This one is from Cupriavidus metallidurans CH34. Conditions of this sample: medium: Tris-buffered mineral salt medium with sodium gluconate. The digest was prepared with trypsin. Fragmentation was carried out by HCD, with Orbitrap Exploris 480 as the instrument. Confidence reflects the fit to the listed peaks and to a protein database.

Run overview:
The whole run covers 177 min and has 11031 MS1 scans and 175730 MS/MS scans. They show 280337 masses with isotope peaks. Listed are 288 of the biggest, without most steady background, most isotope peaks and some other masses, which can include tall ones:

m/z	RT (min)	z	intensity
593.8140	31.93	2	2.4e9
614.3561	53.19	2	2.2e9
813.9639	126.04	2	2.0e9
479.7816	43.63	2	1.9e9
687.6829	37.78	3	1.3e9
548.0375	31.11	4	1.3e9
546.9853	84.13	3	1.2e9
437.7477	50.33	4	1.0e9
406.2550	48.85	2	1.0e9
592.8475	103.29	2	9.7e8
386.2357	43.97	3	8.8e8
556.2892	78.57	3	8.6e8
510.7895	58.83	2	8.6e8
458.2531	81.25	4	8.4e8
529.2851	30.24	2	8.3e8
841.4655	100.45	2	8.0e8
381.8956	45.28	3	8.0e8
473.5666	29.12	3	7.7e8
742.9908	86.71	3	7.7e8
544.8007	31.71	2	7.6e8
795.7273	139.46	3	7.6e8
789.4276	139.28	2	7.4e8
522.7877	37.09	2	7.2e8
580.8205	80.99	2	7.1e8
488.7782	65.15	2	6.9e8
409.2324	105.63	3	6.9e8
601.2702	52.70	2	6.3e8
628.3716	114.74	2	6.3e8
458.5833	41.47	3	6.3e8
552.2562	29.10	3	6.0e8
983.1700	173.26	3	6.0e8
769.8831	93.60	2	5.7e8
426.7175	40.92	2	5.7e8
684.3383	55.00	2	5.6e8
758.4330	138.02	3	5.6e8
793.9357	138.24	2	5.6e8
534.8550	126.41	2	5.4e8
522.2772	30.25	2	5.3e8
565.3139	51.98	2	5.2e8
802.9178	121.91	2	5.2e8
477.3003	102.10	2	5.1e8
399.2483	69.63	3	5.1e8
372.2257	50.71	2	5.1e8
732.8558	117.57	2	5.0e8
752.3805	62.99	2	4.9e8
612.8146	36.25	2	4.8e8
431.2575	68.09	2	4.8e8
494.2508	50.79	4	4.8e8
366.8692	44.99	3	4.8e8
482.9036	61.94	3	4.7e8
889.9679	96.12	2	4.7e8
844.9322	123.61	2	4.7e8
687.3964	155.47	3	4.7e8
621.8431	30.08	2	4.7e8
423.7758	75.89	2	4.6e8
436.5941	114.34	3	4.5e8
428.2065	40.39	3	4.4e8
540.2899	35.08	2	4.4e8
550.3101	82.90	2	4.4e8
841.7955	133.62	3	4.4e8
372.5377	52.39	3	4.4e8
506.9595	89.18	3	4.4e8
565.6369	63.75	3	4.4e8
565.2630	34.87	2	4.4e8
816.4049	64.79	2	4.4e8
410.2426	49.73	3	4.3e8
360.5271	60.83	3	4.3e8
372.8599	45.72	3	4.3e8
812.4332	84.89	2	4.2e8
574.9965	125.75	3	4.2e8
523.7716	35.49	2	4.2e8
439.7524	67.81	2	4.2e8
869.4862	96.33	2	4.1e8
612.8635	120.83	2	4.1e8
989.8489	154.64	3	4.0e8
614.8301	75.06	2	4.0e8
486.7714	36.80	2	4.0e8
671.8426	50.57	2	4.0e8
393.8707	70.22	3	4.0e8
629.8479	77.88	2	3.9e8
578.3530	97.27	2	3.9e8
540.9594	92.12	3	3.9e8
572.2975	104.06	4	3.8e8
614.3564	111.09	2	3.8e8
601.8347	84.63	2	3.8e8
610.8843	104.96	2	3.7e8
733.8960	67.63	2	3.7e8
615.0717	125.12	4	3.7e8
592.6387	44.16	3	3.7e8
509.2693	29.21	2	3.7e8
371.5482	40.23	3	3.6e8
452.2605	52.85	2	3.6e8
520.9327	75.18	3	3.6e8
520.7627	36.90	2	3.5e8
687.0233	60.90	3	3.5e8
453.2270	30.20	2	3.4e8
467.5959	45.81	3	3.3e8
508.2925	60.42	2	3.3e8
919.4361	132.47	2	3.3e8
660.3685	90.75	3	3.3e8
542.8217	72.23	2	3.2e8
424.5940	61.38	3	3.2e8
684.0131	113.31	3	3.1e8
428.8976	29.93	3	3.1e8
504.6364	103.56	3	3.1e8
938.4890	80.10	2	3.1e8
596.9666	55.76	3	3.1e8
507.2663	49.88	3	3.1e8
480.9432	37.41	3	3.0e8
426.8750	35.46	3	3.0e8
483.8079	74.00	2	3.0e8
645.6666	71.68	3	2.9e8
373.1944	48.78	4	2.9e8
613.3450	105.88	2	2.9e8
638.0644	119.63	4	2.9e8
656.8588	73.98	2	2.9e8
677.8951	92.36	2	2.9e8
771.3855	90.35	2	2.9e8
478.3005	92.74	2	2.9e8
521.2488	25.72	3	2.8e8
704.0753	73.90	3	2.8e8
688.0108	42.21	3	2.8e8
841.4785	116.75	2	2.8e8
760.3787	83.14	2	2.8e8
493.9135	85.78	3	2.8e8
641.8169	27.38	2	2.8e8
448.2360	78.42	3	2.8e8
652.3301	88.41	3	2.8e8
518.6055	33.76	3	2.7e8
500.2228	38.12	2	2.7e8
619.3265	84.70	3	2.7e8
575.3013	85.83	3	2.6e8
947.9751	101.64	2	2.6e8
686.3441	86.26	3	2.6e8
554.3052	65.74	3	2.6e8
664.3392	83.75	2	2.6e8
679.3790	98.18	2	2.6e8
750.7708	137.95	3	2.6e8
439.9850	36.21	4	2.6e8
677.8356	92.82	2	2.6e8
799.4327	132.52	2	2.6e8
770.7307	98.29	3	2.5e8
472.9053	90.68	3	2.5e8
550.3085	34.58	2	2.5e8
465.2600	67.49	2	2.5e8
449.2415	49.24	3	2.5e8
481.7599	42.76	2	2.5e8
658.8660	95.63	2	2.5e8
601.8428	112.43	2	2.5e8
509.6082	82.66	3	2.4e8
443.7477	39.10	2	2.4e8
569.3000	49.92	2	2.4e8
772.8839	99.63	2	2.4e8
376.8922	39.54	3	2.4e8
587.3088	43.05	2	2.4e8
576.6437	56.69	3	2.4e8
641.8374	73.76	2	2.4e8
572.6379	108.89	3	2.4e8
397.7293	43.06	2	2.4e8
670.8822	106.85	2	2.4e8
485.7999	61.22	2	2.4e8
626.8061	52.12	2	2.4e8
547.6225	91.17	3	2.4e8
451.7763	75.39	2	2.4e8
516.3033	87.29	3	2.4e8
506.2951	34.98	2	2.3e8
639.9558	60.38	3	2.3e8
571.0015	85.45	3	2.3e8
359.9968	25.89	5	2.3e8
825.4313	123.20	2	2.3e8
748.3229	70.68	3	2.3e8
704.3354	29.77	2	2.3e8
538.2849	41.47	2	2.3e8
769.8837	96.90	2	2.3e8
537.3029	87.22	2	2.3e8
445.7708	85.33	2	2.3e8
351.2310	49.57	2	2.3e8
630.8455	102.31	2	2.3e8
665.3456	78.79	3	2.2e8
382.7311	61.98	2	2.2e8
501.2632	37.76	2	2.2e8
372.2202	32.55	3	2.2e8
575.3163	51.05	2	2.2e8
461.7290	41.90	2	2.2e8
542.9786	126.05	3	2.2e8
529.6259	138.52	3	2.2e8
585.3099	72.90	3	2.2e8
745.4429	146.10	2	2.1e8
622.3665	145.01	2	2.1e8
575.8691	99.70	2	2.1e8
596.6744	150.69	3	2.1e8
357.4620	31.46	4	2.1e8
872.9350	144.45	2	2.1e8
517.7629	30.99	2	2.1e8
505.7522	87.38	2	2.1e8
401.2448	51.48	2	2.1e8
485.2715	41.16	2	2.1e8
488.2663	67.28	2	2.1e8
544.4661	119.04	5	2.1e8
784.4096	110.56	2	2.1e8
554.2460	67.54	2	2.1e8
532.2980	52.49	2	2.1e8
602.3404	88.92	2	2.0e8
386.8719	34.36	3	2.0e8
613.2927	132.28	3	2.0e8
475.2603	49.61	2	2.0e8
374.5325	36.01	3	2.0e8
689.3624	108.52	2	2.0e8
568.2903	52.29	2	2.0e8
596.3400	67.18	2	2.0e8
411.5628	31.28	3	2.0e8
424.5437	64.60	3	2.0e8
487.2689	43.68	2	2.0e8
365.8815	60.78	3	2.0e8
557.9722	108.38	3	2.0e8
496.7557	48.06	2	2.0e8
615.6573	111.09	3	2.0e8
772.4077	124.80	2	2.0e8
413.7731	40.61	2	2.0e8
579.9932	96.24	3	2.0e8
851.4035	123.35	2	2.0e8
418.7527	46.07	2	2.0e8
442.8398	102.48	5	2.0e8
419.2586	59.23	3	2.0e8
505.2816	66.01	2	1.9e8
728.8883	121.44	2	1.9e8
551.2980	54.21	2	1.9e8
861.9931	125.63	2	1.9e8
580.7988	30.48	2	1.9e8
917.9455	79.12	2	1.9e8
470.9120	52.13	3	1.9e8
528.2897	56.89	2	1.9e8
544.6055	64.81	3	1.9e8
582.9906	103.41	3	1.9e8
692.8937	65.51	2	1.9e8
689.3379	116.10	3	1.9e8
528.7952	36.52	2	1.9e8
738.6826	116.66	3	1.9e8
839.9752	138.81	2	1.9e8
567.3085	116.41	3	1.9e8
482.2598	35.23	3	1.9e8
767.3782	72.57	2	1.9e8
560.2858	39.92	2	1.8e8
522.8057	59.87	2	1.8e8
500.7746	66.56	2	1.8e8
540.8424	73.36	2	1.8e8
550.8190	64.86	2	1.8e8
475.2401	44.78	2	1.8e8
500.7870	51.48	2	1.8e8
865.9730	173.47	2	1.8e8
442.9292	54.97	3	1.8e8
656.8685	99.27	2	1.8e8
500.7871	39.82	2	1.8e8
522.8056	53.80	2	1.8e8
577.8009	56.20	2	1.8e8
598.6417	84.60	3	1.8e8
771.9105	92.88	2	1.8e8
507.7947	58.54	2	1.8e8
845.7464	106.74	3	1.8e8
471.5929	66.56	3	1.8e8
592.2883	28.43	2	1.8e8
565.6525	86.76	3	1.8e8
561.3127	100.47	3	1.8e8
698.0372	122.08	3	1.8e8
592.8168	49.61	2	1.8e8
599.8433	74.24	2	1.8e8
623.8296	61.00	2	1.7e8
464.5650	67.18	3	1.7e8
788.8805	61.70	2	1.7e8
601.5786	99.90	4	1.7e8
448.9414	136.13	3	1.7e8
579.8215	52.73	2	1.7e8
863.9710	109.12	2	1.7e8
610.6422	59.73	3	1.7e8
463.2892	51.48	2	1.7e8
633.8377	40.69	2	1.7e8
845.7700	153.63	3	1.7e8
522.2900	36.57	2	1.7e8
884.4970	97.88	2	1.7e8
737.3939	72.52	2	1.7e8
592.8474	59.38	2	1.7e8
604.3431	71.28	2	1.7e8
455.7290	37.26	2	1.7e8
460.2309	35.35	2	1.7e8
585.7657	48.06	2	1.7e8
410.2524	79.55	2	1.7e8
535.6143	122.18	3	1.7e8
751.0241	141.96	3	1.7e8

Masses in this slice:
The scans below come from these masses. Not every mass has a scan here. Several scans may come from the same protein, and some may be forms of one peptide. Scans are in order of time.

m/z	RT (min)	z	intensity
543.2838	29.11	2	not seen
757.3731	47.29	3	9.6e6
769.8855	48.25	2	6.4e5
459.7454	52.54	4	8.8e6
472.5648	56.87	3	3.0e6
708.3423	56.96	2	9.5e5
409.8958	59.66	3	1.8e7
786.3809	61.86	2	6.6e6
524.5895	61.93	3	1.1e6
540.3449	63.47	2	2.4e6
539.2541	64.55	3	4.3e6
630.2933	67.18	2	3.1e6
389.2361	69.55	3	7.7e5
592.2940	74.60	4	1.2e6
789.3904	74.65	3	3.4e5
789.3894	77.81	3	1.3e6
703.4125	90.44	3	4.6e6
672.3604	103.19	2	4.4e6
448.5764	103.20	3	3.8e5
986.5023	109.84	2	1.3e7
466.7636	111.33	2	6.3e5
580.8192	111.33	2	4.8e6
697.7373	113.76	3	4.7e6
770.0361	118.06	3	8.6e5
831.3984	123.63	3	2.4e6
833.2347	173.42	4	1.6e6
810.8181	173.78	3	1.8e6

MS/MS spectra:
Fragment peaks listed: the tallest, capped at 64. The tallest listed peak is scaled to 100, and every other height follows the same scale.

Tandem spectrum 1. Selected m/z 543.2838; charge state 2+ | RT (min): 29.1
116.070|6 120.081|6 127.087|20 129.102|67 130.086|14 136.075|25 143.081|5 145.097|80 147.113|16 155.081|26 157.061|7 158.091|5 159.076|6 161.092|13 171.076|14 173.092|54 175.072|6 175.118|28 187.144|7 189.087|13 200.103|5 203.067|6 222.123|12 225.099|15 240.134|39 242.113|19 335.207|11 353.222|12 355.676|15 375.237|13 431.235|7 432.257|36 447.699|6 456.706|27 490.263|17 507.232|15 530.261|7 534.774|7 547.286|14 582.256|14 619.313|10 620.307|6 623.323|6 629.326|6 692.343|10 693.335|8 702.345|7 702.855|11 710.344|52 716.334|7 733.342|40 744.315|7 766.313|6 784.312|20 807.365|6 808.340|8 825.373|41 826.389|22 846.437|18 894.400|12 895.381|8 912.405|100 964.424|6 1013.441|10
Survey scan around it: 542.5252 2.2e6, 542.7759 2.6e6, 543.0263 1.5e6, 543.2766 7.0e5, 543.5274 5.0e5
Putative IDs:
* (pyro)-QKINEDVTR, probability 99%
From: Extra-cytoplasmic solute receptor (bug, Q1LEX8)
Ion assignments:
733.342  y_6
240.134  b_2
175.118  y_1
846.437  y_7
490.263  y_4
375.237  y_3
222.123  b_2-H2O
353.222  b_3
335.207  b_3-H2O
619.313  y_5
716.334  y_6-NH3
534.774  precursor-NH3^2
158.091  y_1-NH3

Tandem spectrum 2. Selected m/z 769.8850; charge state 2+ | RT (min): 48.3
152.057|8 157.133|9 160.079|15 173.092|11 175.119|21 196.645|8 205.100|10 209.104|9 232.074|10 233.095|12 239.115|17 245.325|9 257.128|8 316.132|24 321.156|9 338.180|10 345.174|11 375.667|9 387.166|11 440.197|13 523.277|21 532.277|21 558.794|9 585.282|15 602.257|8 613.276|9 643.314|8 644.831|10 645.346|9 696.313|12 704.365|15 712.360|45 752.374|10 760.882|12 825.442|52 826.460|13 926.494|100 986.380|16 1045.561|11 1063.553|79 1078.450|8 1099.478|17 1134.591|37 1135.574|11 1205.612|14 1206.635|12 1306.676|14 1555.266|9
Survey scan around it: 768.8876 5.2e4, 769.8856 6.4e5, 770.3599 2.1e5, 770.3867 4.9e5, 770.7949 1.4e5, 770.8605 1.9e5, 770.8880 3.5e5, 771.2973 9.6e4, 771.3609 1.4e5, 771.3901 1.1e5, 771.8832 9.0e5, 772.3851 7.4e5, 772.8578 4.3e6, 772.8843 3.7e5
Putative IDs:
* MTTAAHTISSSLYR, probability 99%
From: Extra-cytoplasmic solute receptor (bug, Q1LEX8)
Ion assignments:
926.494  y_8
1063.553  y_9
825.442  y_7
712.360  y_6
1134.591  y_10
316.132  b_3-H2O
532.277  y_9^2
175.119  y_1
523.277  y_9-H2O^2
239.115  internal-HT
585.282  a_6
704.365  y_13^2
1306.676  y_12
760.882  precursor-H2O^2
233.095  b_2
696.313  b_7-H2O
173.092  internal-TA
387.166  b_4-H2O
345.174  internal-TTAA
644.831  y_12-H2O^2
338.180  y_2
205.100  a_2
613.276  b_6
321.156  y_2-NH3
209.104  internal-AH
558.794  y_10-H2O^2

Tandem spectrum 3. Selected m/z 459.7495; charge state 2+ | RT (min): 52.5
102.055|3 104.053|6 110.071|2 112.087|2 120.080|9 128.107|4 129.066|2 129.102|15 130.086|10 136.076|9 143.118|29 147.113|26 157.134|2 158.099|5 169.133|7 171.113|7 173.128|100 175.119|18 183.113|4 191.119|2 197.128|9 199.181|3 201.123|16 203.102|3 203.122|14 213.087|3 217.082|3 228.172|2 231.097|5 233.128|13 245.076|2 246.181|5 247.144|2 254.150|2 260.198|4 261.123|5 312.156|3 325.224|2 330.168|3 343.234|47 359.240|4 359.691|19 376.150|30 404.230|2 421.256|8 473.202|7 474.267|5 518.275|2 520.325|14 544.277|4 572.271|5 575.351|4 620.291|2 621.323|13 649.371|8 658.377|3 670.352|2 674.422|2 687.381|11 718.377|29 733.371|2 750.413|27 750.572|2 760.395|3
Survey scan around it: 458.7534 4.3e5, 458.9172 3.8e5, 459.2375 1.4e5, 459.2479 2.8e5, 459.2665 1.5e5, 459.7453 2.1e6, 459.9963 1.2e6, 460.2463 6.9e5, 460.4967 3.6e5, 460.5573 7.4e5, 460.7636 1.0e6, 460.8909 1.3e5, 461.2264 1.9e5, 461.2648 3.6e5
Putative IDs:
* SLPYDPVK, probability 80%
From: Extra-cytoplasmic solute receptor (bug, Q1LEX8), if the peptide is right
Ion assignments:
173.128  a_2
343.234  y_3
376.150  internal-PYD
718.377  y_6
147.113  y_1
359.691  y_6^2
201.123  b_2
129.102  y_1-H2O
621.323  y_5
233.128  internal-PY-CO
130.086  y_1-NH3
136.076  imm(Y)
197.128  internal-PV
473.202  internal-PYDP
169.133  internal-PV-CO
261.123  internal-PY
572.271  internal-PYDPV
246.181  y_2
183.113  b_2-H2O
312.156  internal-DPV
213.087  internal-DP
325.224  y_3-H2O
228.172  y_2-H2O

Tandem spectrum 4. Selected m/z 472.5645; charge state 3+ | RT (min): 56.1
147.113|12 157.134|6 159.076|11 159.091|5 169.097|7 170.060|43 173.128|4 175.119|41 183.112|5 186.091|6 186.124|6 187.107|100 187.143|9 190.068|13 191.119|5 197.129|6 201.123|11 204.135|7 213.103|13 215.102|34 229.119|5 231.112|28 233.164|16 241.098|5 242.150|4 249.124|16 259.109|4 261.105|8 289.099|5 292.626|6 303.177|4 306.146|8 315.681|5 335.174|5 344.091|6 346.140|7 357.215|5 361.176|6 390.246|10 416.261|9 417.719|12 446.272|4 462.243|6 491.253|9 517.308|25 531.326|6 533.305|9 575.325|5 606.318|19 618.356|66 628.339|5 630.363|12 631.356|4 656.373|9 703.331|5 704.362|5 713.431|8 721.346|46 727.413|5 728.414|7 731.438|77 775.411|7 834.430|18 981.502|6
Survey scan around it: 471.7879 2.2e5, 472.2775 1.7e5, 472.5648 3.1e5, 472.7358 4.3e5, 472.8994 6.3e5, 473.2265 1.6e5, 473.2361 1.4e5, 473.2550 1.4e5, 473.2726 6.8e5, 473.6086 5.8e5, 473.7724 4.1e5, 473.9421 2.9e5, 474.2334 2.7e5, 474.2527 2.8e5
Putative IDs:
* EFSAFIDSESKR, probability 99%
From: Extra-cytoplasmic solute receptor (bug, Q1LEX8)
Ion assignments:
721.346  y_6
175.119  y_1
606.318  y_5
834.430  y_7
249.124  a_2
417.719  y_7^2
390.246  y_3
491.253  y_8^2
306.146  internal-FSA
346.140  b_3-H2O
361.176  y_6^2
981.502  y_8
703.331  y_6-H2O
259.109  b_2-H2O
Likely also present: DVLTTLQR/2 at m/z 473.27, with b_2 215.102, y_2 303.177, y_3 416.261, y_4 517.308, y_5 618.356, y_6 731.438

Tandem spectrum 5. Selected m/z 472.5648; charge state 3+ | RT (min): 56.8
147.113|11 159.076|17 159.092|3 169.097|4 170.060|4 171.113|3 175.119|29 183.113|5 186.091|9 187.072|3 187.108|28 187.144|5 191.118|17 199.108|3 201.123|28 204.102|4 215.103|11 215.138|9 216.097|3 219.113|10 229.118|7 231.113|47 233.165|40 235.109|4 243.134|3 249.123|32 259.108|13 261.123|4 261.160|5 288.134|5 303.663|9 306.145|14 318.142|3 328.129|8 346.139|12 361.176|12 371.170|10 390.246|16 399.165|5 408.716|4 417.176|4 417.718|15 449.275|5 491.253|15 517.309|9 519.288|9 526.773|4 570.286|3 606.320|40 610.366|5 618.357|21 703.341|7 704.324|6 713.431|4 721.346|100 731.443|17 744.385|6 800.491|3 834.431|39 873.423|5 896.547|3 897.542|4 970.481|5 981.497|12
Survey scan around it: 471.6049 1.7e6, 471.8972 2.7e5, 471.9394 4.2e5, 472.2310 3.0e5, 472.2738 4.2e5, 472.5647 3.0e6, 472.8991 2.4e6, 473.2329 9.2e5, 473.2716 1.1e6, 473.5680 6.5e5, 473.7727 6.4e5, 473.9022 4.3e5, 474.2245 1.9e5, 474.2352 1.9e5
The same precursor as scan 4. Recurring here: that scan's y_3, y_5, y_6, y_6^2, y_7, y_7^2, y_8 and y_8^2.
Putative IDs:
* EFSAFIDSESKR, probability 99%
From: Extra-cytoplasmic solute receptor (bug, Q1LEX8)
Ion assignments:
721.346  y_6
233.165  internal-FI-CO
606.320  y_5
834.431  y_7
249.123  a_2
175.119  y_1
201.123  internal-ID-CO
191.118  internal-AF-CO
159.076  internal-SA
390.246  y_3
491.253  y_8^2
417.718  y_7^2
306.145  internal-FSA
259.108  b_2-H2O
981.497  y_8
346.139  b_3-H2O
361.176  y_6^2
219.113  internal-AF
519.288  y_4
303.663  y_5^2
703.341  y_6-H2O
229.118  internal-ID
704.324  y_6-NH3
261.160  internal-FI
288.134  internal-FSA-H2O
526.773  y_9^2
417.176  b_4-H2O
408.716  y_7-H2O^2
235.109  internal-FS
570.286  y_10^2

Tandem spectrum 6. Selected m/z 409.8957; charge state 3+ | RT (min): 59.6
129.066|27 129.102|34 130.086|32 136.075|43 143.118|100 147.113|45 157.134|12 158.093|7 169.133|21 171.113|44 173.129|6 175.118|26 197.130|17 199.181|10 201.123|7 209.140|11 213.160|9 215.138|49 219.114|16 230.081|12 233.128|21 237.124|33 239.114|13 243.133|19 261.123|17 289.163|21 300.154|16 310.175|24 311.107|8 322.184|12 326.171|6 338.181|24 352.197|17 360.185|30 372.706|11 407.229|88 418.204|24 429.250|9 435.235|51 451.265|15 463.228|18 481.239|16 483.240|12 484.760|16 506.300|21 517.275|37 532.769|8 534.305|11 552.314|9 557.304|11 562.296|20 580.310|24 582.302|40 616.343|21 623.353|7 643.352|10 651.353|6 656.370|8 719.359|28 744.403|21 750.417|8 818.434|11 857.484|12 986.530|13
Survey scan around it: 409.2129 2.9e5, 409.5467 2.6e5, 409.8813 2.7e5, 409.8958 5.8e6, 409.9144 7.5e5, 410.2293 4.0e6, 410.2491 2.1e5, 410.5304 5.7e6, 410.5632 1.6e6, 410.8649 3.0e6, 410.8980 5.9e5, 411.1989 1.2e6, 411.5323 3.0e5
Putative IDs:
* AGLELTHVPYK, probability 99%
From: Extra-cytoplasmic solute receptor (bug, Q1LEX8)
Ion assignments:
407.229  y_3
147.113  y_1
136.075  imm(Y)
129.102  y_1-H2O
130.086  y_1-NH3
129.066  b_2
310.175  y_2
506.300  y_4
744.403  y_6
352.197  internal-LTH
481.239  internal-ELTH
484.760  y_8-H2O^2
300.154  internal-GLE
451.265  internal-LTHV
986.530  y_8
857.484  y_7
322.184  y_5^2
372.706  y_6^2
643.352  y_5
429.250  y_7^2
Likely also present: TYM(ox)VHFPYR/3 at m/z 410.53, with y_1 175.118, y_2 338.181, y_3 435.235, y_4 582.302, y_5 719.359, y_6 818.434

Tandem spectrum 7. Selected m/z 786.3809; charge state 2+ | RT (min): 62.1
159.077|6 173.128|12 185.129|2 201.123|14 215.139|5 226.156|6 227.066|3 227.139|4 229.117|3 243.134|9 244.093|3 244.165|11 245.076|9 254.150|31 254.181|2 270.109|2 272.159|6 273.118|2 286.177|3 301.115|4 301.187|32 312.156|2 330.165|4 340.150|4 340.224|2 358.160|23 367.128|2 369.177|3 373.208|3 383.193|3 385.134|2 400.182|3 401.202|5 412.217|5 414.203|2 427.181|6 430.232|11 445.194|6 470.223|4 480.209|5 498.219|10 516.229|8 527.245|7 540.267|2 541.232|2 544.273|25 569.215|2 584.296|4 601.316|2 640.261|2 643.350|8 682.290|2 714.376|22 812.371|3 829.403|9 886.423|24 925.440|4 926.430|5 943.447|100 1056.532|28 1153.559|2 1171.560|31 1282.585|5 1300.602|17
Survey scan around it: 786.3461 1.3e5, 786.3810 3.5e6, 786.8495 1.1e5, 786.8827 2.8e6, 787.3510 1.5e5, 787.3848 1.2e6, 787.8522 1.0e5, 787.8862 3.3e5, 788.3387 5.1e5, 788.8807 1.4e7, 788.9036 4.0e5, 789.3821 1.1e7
Putative IDs:
* ASIEDLGGDAVNEGPK, probability 99%
From: Extra-cytoplasmic solute receptor (bug, Q1LEX8)
Ion assignments:
943.447  y_10
301.187  y_3
254.150  b_3-H2O
1171.560  y_12
1056.532  y_11
544.273  y_5
886.423  y_9
358.160  internal-IED
714.376  y_7
1300.602  y_13
201.123  internal-SI
173.128  internal-SI-CO
430.232  y_4
244.165  y_2
498.219  b_5-H2O
829.403  y_8
245.076  internal-ED
243.134  internal-IE
516.229  b_5
527.245  y_5-NH3
272.159  b_3
159.077  b_2
445.194  internal-SIED
226.156  y_2-H2O
1282.585  y_13-H2O
215.139  internal-IE-CO
926.430  y_10-NH3
401.202  b_4
412.217  y_4-H2O
340.150  internal-IED-H2O
330.165  internal-SIE
227.139  y_2-NH3
301.115  internal-NEG
925.440  y_10-H2O
227.066  internal-ED-H2O
229.117  internal-DL
244.093  internal-NE
383.193  b_4-H2O
400.182  internal-DAVN
373.208  a_4
812.371  y_8-NH3
312.156  internal-SIE-H2O
1153.559  y_12-H2O

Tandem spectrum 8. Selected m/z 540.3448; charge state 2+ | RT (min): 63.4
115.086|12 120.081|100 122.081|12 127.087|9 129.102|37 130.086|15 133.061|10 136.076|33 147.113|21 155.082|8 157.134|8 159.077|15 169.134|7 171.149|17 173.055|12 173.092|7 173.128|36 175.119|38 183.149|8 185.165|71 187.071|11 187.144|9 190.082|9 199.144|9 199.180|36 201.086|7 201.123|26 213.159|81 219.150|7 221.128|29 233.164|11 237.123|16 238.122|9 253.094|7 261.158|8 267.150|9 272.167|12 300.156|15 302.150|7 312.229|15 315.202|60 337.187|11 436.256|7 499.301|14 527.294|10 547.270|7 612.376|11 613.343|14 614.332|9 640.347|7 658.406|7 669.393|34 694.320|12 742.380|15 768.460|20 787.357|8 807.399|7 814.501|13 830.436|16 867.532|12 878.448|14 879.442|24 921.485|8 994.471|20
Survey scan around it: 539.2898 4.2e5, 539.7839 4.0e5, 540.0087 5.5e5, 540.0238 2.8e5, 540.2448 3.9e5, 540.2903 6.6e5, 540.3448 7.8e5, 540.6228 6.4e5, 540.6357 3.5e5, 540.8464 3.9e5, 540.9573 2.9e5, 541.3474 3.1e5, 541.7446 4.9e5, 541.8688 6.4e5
Putative IDs:
* VLVVGPTVPAK, probability 99%
From: Extra-cytoplasmic solute receptor (bug, Q1LEX8)
Ion assignments:
213.159  b_2
185.165  a_2
315.202  y_3
129.102  y_1-H2O
669.393  y_7
201.123  y_2-NH3
147.113  y_1
768.460  y_8
312.229  b_3
130.086  y_1-NH3
867.532  y_9
612.376  y_6

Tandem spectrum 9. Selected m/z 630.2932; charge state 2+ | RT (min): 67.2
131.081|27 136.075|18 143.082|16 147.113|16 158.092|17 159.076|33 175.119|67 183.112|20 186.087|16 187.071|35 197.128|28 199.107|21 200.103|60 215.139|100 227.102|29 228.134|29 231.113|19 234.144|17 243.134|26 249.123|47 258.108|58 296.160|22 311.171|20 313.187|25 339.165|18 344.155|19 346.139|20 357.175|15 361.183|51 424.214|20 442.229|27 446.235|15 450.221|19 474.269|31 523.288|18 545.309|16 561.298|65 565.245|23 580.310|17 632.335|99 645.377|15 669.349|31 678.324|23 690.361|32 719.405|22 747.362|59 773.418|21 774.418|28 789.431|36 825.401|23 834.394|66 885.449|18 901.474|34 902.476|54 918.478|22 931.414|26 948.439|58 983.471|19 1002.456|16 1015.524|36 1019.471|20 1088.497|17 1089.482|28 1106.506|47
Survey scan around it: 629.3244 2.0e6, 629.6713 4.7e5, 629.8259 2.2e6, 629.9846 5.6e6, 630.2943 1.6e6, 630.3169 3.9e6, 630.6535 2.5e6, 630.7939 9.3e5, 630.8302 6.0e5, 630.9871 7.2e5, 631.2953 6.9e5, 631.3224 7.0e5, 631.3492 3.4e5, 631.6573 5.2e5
Compared with scan 4, this peptide measures about 156.10 Da lighter. Shifted by that mass: scan 4's y_3 to 234.144 (y_2 here), y_5 to 450.221 (y_4 here), y_6 to 565.245 (y_5 here), y_7 to 678.324 (y_6 here), y_8 to 825.401 (y_7 here).
Putative IDs:
* EFSAFIDSESK, probability 90%
From: Extra-cytoplasmic solute receptor (bug, Q1LEX8)
Ion assignments:
249.123  a_2
825.401  y_7
565.245  y_5
678.324  y_6
346.139  b_3-H2O
450.221  y_4
983.471  y_9
234.144  y_2
147.113  y_1
Likely also present: EIAQVGAISANSDASIGER/3 at m/z 629.98, with y_1 175.119, b_2 243.134, y_3 361.183, b_4 442.229, y_4 474.269, y_5 561.298, y_6 632.335, y_7 747.362, y_8 834.394, y_9 948.439, y_10 1019.471, y_11 1106.506

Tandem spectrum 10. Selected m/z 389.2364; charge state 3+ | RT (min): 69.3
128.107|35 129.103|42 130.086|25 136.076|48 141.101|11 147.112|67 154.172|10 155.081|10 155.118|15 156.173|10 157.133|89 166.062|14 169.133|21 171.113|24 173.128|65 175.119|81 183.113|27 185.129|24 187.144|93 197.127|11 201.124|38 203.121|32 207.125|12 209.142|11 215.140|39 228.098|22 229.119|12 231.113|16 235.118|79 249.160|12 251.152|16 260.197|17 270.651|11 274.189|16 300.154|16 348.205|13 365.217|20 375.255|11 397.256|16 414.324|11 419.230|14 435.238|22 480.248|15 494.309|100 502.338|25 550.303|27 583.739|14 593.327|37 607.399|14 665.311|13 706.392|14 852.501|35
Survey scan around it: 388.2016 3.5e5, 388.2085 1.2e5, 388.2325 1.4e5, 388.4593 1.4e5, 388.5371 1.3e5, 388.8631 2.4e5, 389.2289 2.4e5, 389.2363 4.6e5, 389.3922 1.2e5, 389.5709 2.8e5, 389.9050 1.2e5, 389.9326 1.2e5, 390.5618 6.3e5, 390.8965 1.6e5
Putative IDs:
* VTLSSALPHIK, probability 99%
From: Extra-cytoplasmic solute receptor (bug, Q1LEX8)
Ion assignments:
494.309  y_4
147.112  y_1
173.128  a_2
129.103  y_1-H2O
201.124  b_2
852.501  y_8
183.113  b_2-H2O
130.086  y_1-NH3
260.197  y_2
397.256  y_3
607.399  y_5
348.205  internal-LPH

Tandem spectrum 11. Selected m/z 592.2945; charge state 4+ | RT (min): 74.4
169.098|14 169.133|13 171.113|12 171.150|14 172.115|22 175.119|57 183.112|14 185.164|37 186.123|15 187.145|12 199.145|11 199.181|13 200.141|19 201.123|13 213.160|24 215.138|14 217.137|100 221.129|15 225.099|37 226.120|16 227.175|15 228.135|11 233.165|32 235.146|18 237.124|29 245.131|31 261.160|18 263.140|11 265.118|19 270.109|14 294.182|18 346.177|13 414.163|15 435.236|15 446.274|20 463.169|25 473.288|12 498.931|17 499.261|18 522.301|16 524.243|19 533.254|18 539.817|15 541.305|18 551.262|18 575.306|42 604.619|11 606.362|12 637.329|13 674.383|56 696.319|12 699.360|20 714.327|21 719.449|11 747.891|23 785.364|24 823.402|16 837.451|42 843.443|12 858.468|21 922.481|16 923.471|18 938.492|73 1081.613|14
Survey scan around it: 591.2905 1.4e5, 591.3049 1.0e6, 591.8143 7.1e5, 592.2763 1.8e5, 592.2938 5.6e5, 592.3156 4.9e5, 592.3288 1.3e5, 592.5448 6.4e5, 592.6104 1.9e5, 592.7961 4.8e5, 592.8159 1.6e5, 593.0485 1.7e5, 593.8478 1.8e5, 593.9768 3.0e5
Putative IDs:
* SHPGATYASPGN(deam)GSPQHLAGALFK, probability 90%
From: Extra-cytoplasmic solute receptor (bug, Q1LEX8)
Ion assignments:
225.099  b_2
785.364  b_8
747.891  y_15^2
714.327  b_7
699.360  y_14^2
533.254  b_6-H2O
294.182  y_2
541.305  y_10^2
551.262  b_6
499.261  y_15^3 13C
498.931  y_15^3
1081.613  y_10
606.362  y_6
696.319  b_7-H2O
719.449  y_7

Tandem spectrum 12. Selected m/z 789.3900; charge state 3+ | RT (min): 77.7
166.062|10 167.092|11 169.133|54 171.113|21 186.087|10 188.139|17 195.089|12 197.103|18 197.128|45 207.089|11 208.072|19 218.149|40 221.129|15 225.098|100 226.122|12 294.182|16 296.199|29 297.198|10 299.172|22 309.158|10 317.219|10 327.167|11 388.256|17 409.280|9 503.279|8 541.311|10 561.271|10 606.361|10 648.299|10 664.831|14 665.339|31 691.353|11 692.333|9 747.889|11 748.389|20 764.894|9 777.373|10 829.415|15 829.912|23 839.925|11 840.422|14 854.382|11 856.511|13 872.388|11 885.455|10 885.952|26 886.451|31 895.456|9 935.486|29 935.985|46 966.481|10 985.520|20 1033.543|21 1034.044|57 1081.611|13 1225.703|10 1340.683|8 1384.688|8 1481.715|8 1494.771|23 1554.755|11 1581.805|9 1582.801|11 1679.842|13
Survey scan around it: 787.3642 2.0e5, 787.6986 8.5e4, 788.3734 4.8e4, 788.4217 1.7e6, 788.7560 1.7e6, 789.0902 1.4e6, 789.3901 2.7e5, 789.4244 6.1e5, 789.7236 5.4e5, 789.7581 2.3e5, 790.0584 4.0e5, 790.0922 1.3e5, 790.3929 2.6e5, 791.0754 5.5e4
Same neutral mass as scan 11, at another charge, but 3 min later. Recurring here: that scan's b_2, y_2, y_6, y_10, y_10^2 and y_15^2.
Putative IDs:
* SHPGATYASPGN(deam)GSPQHLAGALFK, probability 85%
From: Extra-cytoplasmic solute receptor (bug, Q1LEX8)
Ion assignments:
225.098  b_2
1494.771  y_15
748.389  y_15^2 13C
197.103  a_2
294.182  y_2
1081.611  y_10
856.511  y_8
872.388  b_9
327.167  internal-PGAT
854.382  b_9-H2O
747.889  y_15^2
207.089  b_2-H2O
1582.801  y_16 13C
541.311  y_10^2
606.361  y_6
1581.805  y_16
1340.683  y_13

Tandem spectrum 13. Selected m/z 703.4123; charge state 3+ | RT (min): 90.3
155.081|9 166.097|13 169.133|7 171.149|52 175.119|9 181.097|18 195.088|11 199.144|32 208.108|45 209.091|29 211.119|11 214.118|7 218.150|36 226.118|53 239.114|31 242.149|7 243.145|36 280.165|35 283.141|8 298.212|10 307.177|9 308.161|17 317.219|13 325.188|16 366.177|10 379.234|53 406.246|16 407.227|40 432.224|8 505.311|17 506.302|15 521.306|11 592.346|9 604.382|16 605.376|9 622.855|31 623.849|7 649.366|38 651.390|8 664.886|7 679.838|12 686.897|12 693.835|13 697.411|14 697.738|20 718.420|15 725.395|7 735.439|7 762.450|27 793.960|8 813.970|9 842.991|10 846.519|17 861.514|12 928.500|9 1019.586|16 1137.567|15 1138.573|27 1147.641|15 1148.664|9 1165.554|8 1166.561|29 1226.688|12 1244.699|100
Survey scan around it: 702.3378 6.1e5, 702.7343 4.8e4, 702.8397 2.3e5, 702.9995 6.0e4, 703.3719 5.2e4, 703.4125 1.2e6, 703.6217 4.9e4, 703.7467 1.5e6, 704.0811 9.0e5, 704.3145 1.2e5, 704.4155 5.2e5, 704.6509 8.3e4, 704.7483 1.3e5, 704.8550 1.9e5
Putative IDs:
* QPVVVVNKPGAGTVLGAGFVAK, probability 99%
From: Extra-cytoplasmic solute receptor (bug, Q1LEX8)
Ion assignments:
1244.699  y_14
226.118  b_2
171.149  internal-VV-CO
208.108  b_2-H2O
407.227  b_4-NH3
649.366  y_7
218.150  y_2
243.145  internal-NK
199.144  internal-VV
622.855  y_14^2
209.091  b_2-NH3
762.450  y_8
697.738  precursor-NH3^3
308.161  b_3-NH3
846.519  b_8-H2O
505.311  b_5-H2O
1019.586  y_11
604.382  b_6-H2O
406.246  b_4-H2O
325.188  b_3
718.420  b_7-H2O
506.302  b_5-NH3
1147.641  y_13
697.411  precursor-H2O^3
317.219  y_3
686.897  y_15^2
1226.688  y_14-H2O
861.514  y_9
521.306  y_5
842.991  y_18^2
298.212  internal-VVV
155.081  internal-PG
307.177  b_3-H2O
813.970  b_18-H2O^2
592.346  y_6
283.141  internal-PGAG
242.149  internal-LGA
664.886  b_14-H2O^2
214.118  internal-VN

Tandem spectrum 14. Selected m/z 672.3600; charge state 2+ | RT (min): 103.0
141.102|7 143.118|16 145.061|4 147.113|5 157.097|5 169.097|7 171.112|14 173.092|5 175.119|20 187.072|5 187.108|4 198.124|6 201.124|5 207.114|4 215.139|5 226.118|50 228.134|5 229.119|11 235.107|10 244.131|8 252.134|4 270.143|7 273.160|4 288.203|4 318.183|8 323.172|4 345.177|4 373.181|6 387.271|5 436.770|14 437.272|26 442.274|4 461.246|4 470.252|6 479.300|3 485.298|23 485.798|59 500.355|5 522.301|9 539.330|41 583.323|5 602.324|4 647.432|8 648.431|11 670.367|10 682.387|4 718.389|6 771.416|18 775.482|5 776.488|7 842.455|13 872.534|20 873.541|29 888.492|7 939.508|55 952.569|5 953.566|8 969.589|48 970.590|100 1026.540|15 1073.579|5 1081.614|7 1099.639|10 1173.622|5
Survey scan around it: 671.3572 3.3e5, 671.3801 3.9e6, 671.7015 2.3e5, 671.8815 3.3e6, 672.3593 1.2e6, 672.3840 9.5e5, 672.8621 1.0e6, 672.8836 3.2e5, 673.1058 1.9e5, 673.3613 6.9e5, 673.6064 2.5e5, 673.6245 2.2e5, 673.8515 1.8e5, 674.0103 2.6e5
Putative IDs:
* GLFSPATMPPGLR, probability 99%
From: Extra-cytoplasmic solute receptor (bug, Q1LEX8)
Ion assignments:
939.508  y_9
539.330  y_5
175.119  y_1
771.416  y_7
143.118  a_2
1026.540  y_10
171.112  b_2
842.455  y_8
670.367  y_6
522.301  y_5-NH3
318.183  b_3
270.143  internal-PAT
470.252  y_9^2
1173.622  y_11
252.134  internal-PPG
461.246  y_9-H2O^2
288.203  y_2
442.274  y_4

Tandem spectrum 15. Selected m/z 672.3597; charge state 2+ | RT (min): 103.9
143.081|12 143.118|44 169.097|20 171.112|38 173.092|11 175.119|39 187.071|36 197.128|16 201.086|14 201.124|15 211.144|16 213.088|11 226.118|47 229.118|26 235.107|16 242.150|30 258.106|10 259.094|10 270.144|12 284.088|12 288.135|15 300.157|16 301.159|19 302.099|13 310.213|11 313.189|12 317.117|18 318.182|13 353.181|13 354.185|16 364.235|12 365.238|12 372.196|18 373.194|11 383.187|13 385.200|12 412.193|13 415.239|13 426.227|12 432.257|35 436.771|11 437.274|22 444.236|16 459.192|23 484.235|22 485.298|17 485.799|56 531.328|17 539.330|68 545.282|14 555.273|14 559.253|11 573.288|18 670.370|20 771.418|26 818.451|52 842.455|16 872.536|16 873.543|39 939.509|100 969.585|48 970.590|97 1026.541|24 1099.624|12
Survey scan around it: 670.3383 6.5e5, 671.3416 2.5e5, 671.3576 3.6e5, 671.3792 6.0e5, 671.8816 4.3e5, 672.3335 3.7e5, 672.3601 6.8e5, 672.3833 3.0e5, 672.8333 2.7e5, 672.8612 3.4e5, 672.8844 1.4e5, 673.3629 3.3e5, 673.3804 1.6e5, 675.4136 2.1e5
Same precursor as scan 14. The peaks in common include scan 14's b_3, y_1, y_5, y_6, y_7, y_8, y_9 and y_10.
Putative IDs:
* GLFSPATMPPGLR, probability 99%
From: Extra-cytoplasmic solute receptor (bug, Q1LEX8)
Ion assignments:
939.509  y_9
539.330  y_5
143.118  a_2
175.119  y_1
171.112  b_2
771.418  y_7
1026.541  y_10
670.370  y_6
842.455  y_8
318.182  b_3
270.144  internal-PAT

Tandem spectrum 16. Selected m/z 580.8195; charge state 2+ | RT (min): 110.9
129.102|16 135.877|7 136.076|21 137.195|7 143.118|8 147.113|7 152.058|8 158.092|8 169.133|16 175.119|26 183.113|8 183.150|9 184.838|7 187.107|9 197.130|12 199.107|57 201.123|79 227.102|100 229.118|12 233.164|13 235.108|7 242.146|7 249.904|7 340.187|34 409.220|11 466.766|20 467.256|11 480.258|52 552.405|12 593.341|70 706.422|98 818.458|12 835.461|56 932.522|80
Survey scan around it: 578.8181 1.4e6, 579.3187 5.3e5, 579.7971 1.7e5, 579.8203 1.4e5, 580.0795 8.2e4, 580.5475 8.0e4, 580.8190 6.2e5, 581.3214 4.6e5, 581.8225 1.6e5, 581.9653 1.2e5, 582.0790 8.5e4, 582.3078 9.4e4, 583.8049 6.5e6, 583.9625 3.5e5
Putative IDs:
* DLPELLAYAR, probability 99%
From: Extra-cytoplasmic solute receptor (bug, Q1LEX8)
Ion assignments:
227.102  internal-PE
706.422  y_6
932.522  y_8
201.123  a_2
593.341  y_5
199.107  internal-PE-CO
835.461  y_7
480.258  y_4
340.187  internal-LPE
175.119  y_1
136.076  imm(Y)
466.766  y_8^2
229.118  b_2
409.220  y_3
158.092  y_1-NH3
235.108  internal-AY

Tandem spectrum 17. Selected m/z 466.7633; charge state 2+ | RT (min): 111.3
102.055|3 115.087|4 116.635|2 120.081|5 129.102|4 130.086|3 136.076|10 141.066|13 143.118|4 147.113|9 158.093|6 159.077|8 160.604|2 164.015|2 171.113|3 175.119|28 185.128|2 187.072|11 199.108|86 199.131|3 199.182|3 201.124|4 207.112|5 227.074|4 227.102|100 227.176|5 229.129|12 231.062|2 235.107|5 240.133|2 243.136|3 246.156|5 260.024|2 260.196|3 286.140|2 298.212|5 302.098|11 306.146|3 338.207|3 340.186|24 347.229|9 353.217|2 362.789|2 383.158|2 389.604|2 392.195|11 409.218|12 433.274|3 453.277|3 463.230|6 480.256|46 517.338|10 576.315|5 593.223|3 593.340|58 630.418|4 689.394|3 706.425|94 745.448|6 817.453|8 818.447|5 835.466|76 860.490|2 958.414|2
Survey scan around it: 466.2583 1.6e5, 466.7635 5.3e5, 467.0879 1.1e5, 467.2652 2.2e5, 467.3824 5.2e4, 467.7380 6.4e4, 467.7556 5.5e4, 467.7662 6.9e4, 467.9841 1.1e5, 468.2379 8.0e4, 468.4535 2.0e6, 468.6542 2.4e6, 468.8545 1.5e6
Against scan 16, the neutral mass is about 228.11 Da lighter. The two peak together, so the shorter may have broken off the longer in the ion source. Recurring here: that scan's y_1, y_3, y_4, y_5, y_6 and y_7.
Putative IDs:
* PELLAYAR, probability 99%
From: Extra-cytoplasmic solute receptor (bug, Q1LEX8)
Ion assignments:
227.102  b_2
706.425  y_6
199.108  a_2
835.466  y_7
593.340  y_5
480.256  y_4
175.119  y_1
340.186  b_3
409.218  y_3
229.129  y_2-NH3
392.195  y_3-NH3
136.076  imm(Y)
817.453  y_7-H2O
463.230  y_4-NH3
158.093  y_1-NH3
818.447  y_7-NH3
235.107  internal-AY
227.176  internal-LL
207.112  internal-AY-CO
246.156  y_2
576.315  y_5-NH3
298.212  internal-LLA
689.394  y_6-NH3
306.146  internal-AYA
199.182  internal-LL-CO
102.055  imm(E)
185.128  internal-LA

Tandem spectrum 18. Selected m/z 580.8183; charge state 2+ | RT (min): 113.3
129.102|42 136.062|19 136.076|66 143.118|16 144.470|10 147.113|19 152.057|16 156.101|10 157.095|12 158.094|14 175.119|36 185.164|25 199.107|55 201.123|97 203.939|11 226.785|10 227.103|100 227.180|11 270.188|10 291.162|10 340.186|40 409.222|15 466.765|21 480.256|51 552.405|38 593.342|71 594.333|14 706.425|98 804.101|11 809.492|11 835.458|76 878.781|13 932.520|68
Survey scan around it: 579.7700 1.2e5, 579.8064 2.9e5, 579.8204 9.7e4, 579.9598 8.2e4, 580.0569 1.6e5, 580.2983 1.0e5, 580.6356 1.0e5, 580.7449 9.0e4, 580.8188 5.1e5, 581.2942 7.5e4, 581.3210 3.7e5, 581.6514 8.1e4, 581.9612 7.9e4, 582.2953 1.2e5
Same precursor as scan 16, but 2 min later. The peaks in common include that scan's y_1, y_3, y_4, y_5, y_6, y_7, y_8 and y_8^2.
Putative IDs:
* DLPELLAYAR, probability 99%
From: Extra-cytoplasmic solute receptor (bug, Q1LEX8)
Ion assignments:
227.103  internal-PE
706.425  y_6
201.123  a_2
835.458  y_7
593.342  y_5
932.520  y_8
136.076  imm(Y)
199.107  internal-PE-CO
480.256  y_4
340.186  internal-LPE
175.119  y_1
466.765  y_8^2
409.222  y_3
158.094  y_1-NH3

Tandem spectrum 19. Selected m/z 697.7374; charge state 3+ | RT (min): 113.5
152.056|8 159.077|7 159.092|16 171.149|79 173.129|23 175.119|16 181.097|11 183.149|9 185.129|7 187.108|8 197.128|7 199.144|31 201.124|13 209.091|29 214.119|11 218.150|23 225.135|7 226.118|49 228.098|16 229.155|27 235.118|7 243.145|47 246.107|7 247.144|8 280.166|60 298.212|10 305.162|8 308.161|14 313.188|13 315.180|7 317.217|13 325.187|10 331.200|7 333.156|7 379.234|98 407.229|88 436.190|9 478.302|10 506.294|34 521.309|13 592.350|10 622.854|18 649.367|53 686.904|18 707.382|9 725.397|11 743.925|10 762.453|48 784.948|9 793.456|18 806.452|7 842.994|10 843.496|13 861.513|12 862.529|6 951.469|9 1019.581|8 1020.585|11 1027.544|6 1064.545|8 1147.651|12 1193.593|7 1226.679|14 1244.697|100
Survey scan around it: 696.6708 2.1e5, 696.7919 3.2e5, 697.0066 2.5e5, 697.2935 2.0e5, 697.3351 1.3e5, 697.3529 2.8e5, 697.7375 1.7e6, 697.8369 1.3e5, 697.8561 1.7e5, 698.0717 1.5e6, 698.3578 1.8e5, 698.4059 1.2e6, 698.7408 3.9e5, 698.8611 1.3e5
Compared with scan 13, the neutral mass is about 17.02 Da lighter. The peaks in common include scan 13's y_8, y_9, y_11, y_13, y_14, y_14^2, y_15^2 and y_18^2. Moved by the same mass: scan 13's b_2 to 209.091, b_3 to 308.161.
Putative IDs:
* (pyro)-QPVVVVNKPGAGTVLGAGFVAK, probability 99%
From: Extra-cytoplasmic solute receptor (bug, Q1LEX8)
Ion assignments:
1244.697  y_14
379.234  a_4
407.229  b_4
171.149  internal-VV-CO
280.166  a_3
649.367  y_7
226.118  internal-PGA
762.453  y_8
243.145  internal-NK
506.294  b_5
199.144  internal-VV
209.091  b_2
218.150  y_2
686.904  y_15^2
622.854  y_14^2
793.456  y_17^2
308.161  b_3
1226.679  y_14-H2O
201.124  y_2-NH3
313.188  internal-VVN
843.496  y_18^2 13C
521.309  y_5
317.217  y_3
861.513  y_9
1147.651  y_13
214.119  internal-VN
181.097  a_2
325.187  y_7^2
298.212  internal-VVV
842.994  y_18^2
592.350  y_6
743.925  y_16^2
478.302  a_5
784.948  y_17-NH3^2
1019.581  y_11
247.144  internal-FV
333.156  internal-GAGF
159.077  internal-GT
197.128  internal-PV

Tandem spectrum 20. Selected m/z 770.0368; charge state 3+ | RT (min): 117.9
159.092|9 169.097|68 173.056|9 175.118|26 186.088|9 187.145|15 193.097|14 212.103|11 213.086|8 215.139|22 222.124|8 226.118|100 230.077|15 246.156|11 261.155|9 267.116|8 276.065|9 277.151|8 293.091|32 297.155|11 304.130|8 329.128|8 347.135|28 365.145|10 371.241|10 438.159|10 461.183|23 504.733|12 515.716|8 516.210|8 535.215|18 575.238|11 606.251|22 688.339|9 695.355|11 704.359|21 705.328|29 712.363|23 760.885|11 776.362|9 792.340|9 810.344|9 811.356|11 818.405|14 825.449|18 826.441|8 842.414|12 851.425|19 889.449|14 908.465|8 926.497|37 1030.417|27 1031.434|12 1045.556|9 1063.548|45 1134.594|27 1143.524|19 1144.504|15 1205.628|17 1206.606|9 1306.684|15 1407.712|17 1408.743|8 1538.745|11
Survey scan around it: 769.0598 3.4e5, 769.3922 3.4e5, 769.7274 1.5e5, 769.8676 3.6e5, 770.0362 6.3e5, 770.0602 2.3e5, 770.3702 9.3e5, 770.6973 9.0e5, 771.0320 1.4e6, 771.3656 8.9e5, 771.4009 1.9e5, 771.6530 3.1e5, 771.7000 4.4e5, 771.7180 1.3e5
Against scan 2, this peptide measures about 769.33 Da heavier. Recurring here: scan 2's y_1, y_6, y_7, y_8, y_9, y_10, y_12 and y_13^2.
Putative IDs:
* GDGYTLYMTTAAHTISSSLYR, probability 99%
From: Extra-cytoplasmic solute receptor (bug, Q1LEX8)
Ion assignments:
1063.548  y_9
926.497  y_8
1134.594  y_10
175.118  y_1
712.363  y_6
704.359  y_13^2
851.425  y_15^2
825.449  y_7
1205.628  y_11
1407.712  y_13
230.077  b_3
1306.684  y_12
842.414  y_15-H2O^2
760.885  y_14-H2O^2
1538.745  y_14
695.355  y_13-H2O^2
1045.556  y_9-H2O
173.056  b_2

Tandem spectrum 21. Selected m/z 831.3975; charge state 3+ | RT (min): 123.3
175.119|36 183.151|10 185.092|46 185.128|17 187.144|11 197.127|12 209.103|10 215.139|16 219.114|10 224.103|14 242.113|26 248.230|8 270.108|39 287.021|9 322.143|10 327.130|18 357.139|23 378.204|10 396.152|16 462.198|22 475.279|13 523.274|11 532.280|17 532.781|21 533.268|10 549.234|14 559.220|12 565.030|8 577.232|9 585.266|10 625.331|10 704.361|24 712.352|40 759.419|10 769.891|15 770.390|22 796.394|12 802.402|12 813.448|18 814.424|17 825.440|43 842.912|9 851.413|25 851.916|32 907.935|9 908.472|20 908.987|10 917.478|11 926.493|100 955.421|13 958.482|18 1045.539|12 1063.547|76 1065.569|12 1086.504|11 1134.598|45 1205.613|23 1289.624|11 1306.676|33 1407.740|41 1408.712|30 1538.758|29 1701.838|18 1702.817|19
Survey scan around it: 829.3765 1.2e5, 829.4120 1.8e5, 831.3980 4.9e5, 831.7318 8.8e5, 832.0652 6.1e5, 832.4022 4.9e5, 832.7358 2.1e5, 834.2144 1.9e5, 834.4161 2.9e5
Compared with scan 20, this peptide measures about 184.08 Da heavier. Shared peaks include scan 20's y_9, y_10, y_11, y_12, y_13, y_13^2, y_14 and y_15^2. Moved by the same mass: scan 20's b_2 to 357.139 (b_4 here).
Putative IDs:
* SPGDGYTLYMTTAAHTISSSLYR, probability 99%
From: Extra-cytoplasmic solute receptor (bug, Q1LEX8)
Ion assignments:
926.493  y_8
1063.547  y_9
185.092  b_2
1134.598  y_10
825.440  y_7
1407.740  y_13
712.352  y_6
270.108  internal-PGD
175.119  y_1
1306.676  y_12
851.916  y_15^2 13C
1538.758  y_14
242.113  b_3
851.413  y_15^2
704.361  y_13^2
1205.613  y_11
357.139  b_4
770.390  y_14^2 13C
532.781  y_9^2 13C
908.472  y_8-H2O
958.482  y_17^2
327.130  internal-PGDG
1701.838  y_15
532.280  y_9^2
215.139  internal-TL
396.152  b_5-H2O
769.891  y_14^2
549.234  a_6
224.103  b_3-H2O
559.220  b_6-H2O
1045.539  y_9-H2O
197.127  internal-TL-H2O
187.144  internal-TL-CO
1289.624  y_12-NH3
523.274  y_9-H2O^2
625.331  y_5
378.204  internal-YTL
209.103  internal-AH
577.232  b_6
842.912  y_15-NH3^2

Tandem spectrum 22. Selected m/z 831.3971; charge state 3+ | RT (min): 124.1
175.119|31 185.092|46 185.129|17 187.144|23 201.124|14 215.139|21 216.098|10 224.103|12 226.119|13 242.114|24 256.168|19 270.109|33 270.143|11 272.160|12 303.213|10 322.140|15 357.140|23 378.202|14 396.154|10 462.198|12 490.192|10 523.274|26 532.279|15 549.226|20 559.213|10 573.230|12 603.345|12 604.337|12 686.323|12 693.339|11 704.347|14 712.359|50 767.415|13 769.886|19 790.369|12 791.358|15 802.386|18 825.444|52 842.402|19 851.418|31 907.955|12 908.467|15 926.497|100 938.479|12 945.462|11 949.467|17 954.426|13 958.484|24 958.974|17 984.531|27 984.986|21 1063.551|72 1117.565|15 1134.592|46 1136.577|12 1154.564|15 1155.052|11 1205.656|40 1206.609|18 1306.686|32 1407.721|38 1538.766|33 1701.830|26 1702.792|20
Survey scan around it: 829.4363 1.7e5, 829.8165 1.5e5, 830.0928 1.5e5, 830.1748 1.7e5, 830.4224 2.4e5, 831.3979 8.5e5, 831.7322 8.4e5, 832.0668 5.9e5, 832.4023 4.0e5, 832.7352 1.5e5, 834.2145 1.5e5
Same precursor as scan 21. The peaks in common include scan 21's y_10, y_12, y_13, y_14, y_14^2, y_15, y_15^2 and y_17^2.
Putative IDs:
* SPGDGYTLYMTTAAHTISSSLYR, probability 99%
From: Extra-cytoplasmic solute receptor (bug, Q1LEX8)
Ion assignments:
926.497  y_8
1063.551  y_9
825.444  y_7
712.359  y_6
1134.592  y_10
185.092  b_2
1407.721  y_13
270.109  internal-PGD
1538.766  y_14
1306.686  y_12
175.119  y_1
851.418  y_15^2
1701.830  y_15
523.274  y_9-H2O^2
242.114  b_3
958.484  y_17^2
187.144  internal-TL-CO
357.140  b_4
215.139  internal-TL
769.886  y_14^2
802.386  y_22^3
532.279  y_9^2
1117.565  y_10-NH3
791.358  b_8
322.140  internal-GYT
201.124  internal-IS
378.202  internal-YTL
954.426  b_9
907.955  y_16^2
224.103  b_3-H2O
559.213  b_6-H2O
490.192  internal-PGDGY
396.154  b_5-H2O

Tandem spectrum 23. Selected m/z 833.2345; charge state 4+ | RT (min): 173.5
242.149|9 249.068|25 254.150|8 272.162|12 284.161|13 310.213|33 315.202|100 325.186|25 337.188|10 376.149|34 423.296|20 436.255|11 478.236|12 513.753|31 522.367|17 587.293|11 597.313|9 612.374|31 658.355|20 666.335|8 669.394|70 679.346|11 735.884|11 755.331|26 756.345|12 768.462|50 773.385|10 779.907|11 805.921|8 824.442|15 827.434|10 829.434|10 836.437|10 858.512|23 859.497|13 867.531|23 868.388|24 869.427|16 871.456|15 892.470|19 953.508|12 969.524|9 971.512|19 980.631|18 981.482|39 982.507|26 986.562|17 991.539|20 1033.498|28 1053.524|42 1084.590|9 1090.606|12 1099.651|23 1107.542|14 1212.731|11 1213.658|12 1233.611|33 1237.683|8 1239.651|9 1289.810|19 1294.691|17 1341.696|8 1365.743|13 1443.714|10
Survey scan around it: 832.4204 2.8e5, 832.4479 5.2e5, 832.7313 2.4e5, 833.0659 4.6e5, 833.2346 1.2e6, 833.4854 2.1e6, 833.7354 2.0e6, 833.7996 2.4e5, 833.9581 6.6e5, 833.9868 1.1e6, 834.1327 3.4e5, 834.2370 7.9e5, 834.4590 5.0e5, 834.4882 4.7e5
Compared with scan 8, this peptide measures about 2250.23 Da heavier. The peaks in common include that scan's y_3, y_6, y_7, y_8 and y_9.
Putative IDs:
* SLPYDPVKDFAPINLSAIVPLVLVVGPTVPAK, probability 90%
From: Extra-cytoplasmic solute receptor (bug, Q1LEX8)
Ion assignments:
315.202  y_3
669.394  y_7
768.462  y_8
376.149  internal-PYD
310.213  internal-IVP
1233.611  b_11
612.374  y_6
325.186  internal-PIN
867.531  y_9
423.296  internal-IVPL
658.355  internal-PVKDFA
1289.810  y_13
971.512  b_18^2
980.631  y_10
522.367  internal-PLVLV
272.162  internal-LSA
827.434  b_15-NH3^2
254.150  internal-VGP

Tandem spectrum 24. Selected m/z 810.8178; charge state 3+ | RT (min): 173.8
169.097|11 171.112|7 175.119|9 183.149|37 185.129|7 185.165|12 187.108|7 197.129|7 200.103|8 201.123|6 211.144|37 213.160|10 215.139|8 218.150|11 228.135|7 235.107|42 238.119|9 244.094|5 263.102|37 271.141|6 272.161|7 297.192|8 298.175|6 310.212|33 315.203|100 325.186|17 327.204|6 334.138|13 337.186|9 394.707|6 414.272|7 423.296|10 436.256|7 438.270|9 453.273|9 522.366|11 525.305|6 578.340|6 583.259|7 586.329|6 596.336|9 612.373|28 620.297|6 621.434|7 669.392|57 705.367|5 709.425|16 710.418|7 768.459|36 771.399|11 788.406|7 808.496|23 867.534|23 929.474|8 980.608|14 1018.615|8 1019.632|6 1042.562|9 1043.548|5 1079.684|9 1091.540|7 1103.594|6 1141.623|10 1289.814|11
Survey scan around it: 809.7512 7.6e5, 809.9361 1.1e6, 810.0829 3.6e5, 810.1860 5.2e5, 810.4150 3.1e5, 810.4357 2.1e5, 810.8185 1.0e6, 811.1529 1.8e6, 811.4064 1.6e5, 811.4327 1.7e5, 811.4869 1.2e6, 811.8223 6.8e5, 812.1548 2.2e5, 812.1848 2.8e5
Relative to scan 23, this peptide measures about 899.48 Da lighter. Shared peaks include that scan's y_3, y_6, y_7, y_8, y_9 and y_13. Moved by the same mass: that scan's b_11 to 334.138 (b_3 here).
Putative IDs:
* DFAPINLSAIVPLVLVVGPTVPAK, probability 99%
From: Extra-cytoplasmic solute receptor (bug, Q1LEX8)
Ion assignments:
315.203  y_3
669.392  y_7
235.107  a_2
211.144  internal-PI
183.149  internal-PI-CO
263.102  b_2
768.459  y_8
310.212  internal-IVP
612.373  y_6
867.534  y_9
325.186  internal-PIN
980.608  y_10
334.138  b_3
185.165  internal-IV-CO
1289.814  y_13
771.399  b_7
218.150  y_2
522.366  internal-PLVLV
169.097  internal-AP
423.296  internal-IVPL
213.160  internal-IV
1141.623  b_11
1042.562  b_10
438.270  internal-PINL
1079.684  y_11
596.336  internal-PINLSA
297.192  y_3-H2O
929.474  b_9
414.272  y_4
197.129  internal-VP
228.135  internal-IN
272.161  internal-LSA
185.129  internal-AI
621.434  internal-PLVLVV
201.123  y_2-NH3
525.305  internal-PINLS
298.175  y_3-NH3

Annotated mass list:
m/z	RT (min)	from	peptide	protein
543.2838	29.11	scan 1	(pyro)-QKINEDVTR	bug
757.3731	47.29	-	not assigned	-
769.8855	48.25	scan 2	MTTAAHTISSSLYR	bug
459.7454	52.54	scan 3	SLPYDPVK (uncertain)	bug, if the peptide is right
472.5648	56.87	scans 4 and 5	EFSAFIDSESKR	bug
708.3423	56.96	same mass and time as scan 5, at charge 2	EFSAFIDSESKR	bug
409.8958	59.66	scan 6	AGLELTHVPYK	bug
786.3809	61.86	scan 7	ASIEDLGGDAVNEGPK	bug
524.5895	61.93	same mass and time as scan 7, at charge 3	ASIEDLGGDAVNEGPK	bug
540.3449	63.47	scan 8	VLVVGPTVPAK	bug
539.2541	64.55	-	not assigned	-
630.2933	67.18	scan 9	EFSAFIDSESK	bug
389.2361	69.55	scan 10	VTLSSALPHIK	bug
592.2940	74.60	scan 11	SHPGATYASPGN(deam)GSPQHLAGALFK	bug
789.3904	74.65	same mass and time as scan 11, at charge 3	SHPGATYASPGN(deam)GSPQHLAGALFK	bug
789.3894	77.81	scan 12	SHPGATYASPGN(deam)GSPQHLAGALFK	bug
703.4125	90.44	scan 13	QPVVVVNKPGAGTVLGAGFVAK	bug
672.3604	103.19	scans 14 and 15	GLFSPATMPPGLR	bug
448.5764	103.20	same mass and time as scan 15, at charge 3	GLFSPATMPPGLR	bug
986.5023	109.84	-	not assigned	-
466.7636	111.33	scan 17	PELLAYAR	bug
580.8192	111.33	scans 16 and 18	DLPELLAYAR	bug
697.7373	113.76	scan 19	(pyro)-QPVVVVNKPGAGTVLGAGFVAK	bug
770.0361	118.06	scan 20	GDGYTLYMTTAAHTISSSLYR	bug
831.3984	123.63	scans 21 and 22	SPGDGYTLYMTTAAHTISSSLYR	bug
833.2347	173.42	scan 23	SLPYDPVKDFAPINLSAIVPLVLVVGPTVPAK	bug
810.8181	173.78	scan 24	DFAPINLSAIVPLVLVVGPTVPAK	bug

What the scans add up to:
- Scans 1, 2, 4, 5, 6, 7, 8, 9, 10, 11, 12, 13, 14, 15, 16, 17, 18, 19, 20, 21, 22, 23 and 24: 17 peptides of Extra-cytoplasmic solute receptor (bug, Q1LEX8). These scans cover residues 67-177, 180-190, 209-219, 257-278 and 287-314 of its 327 residues. Scan 3 may belong here too.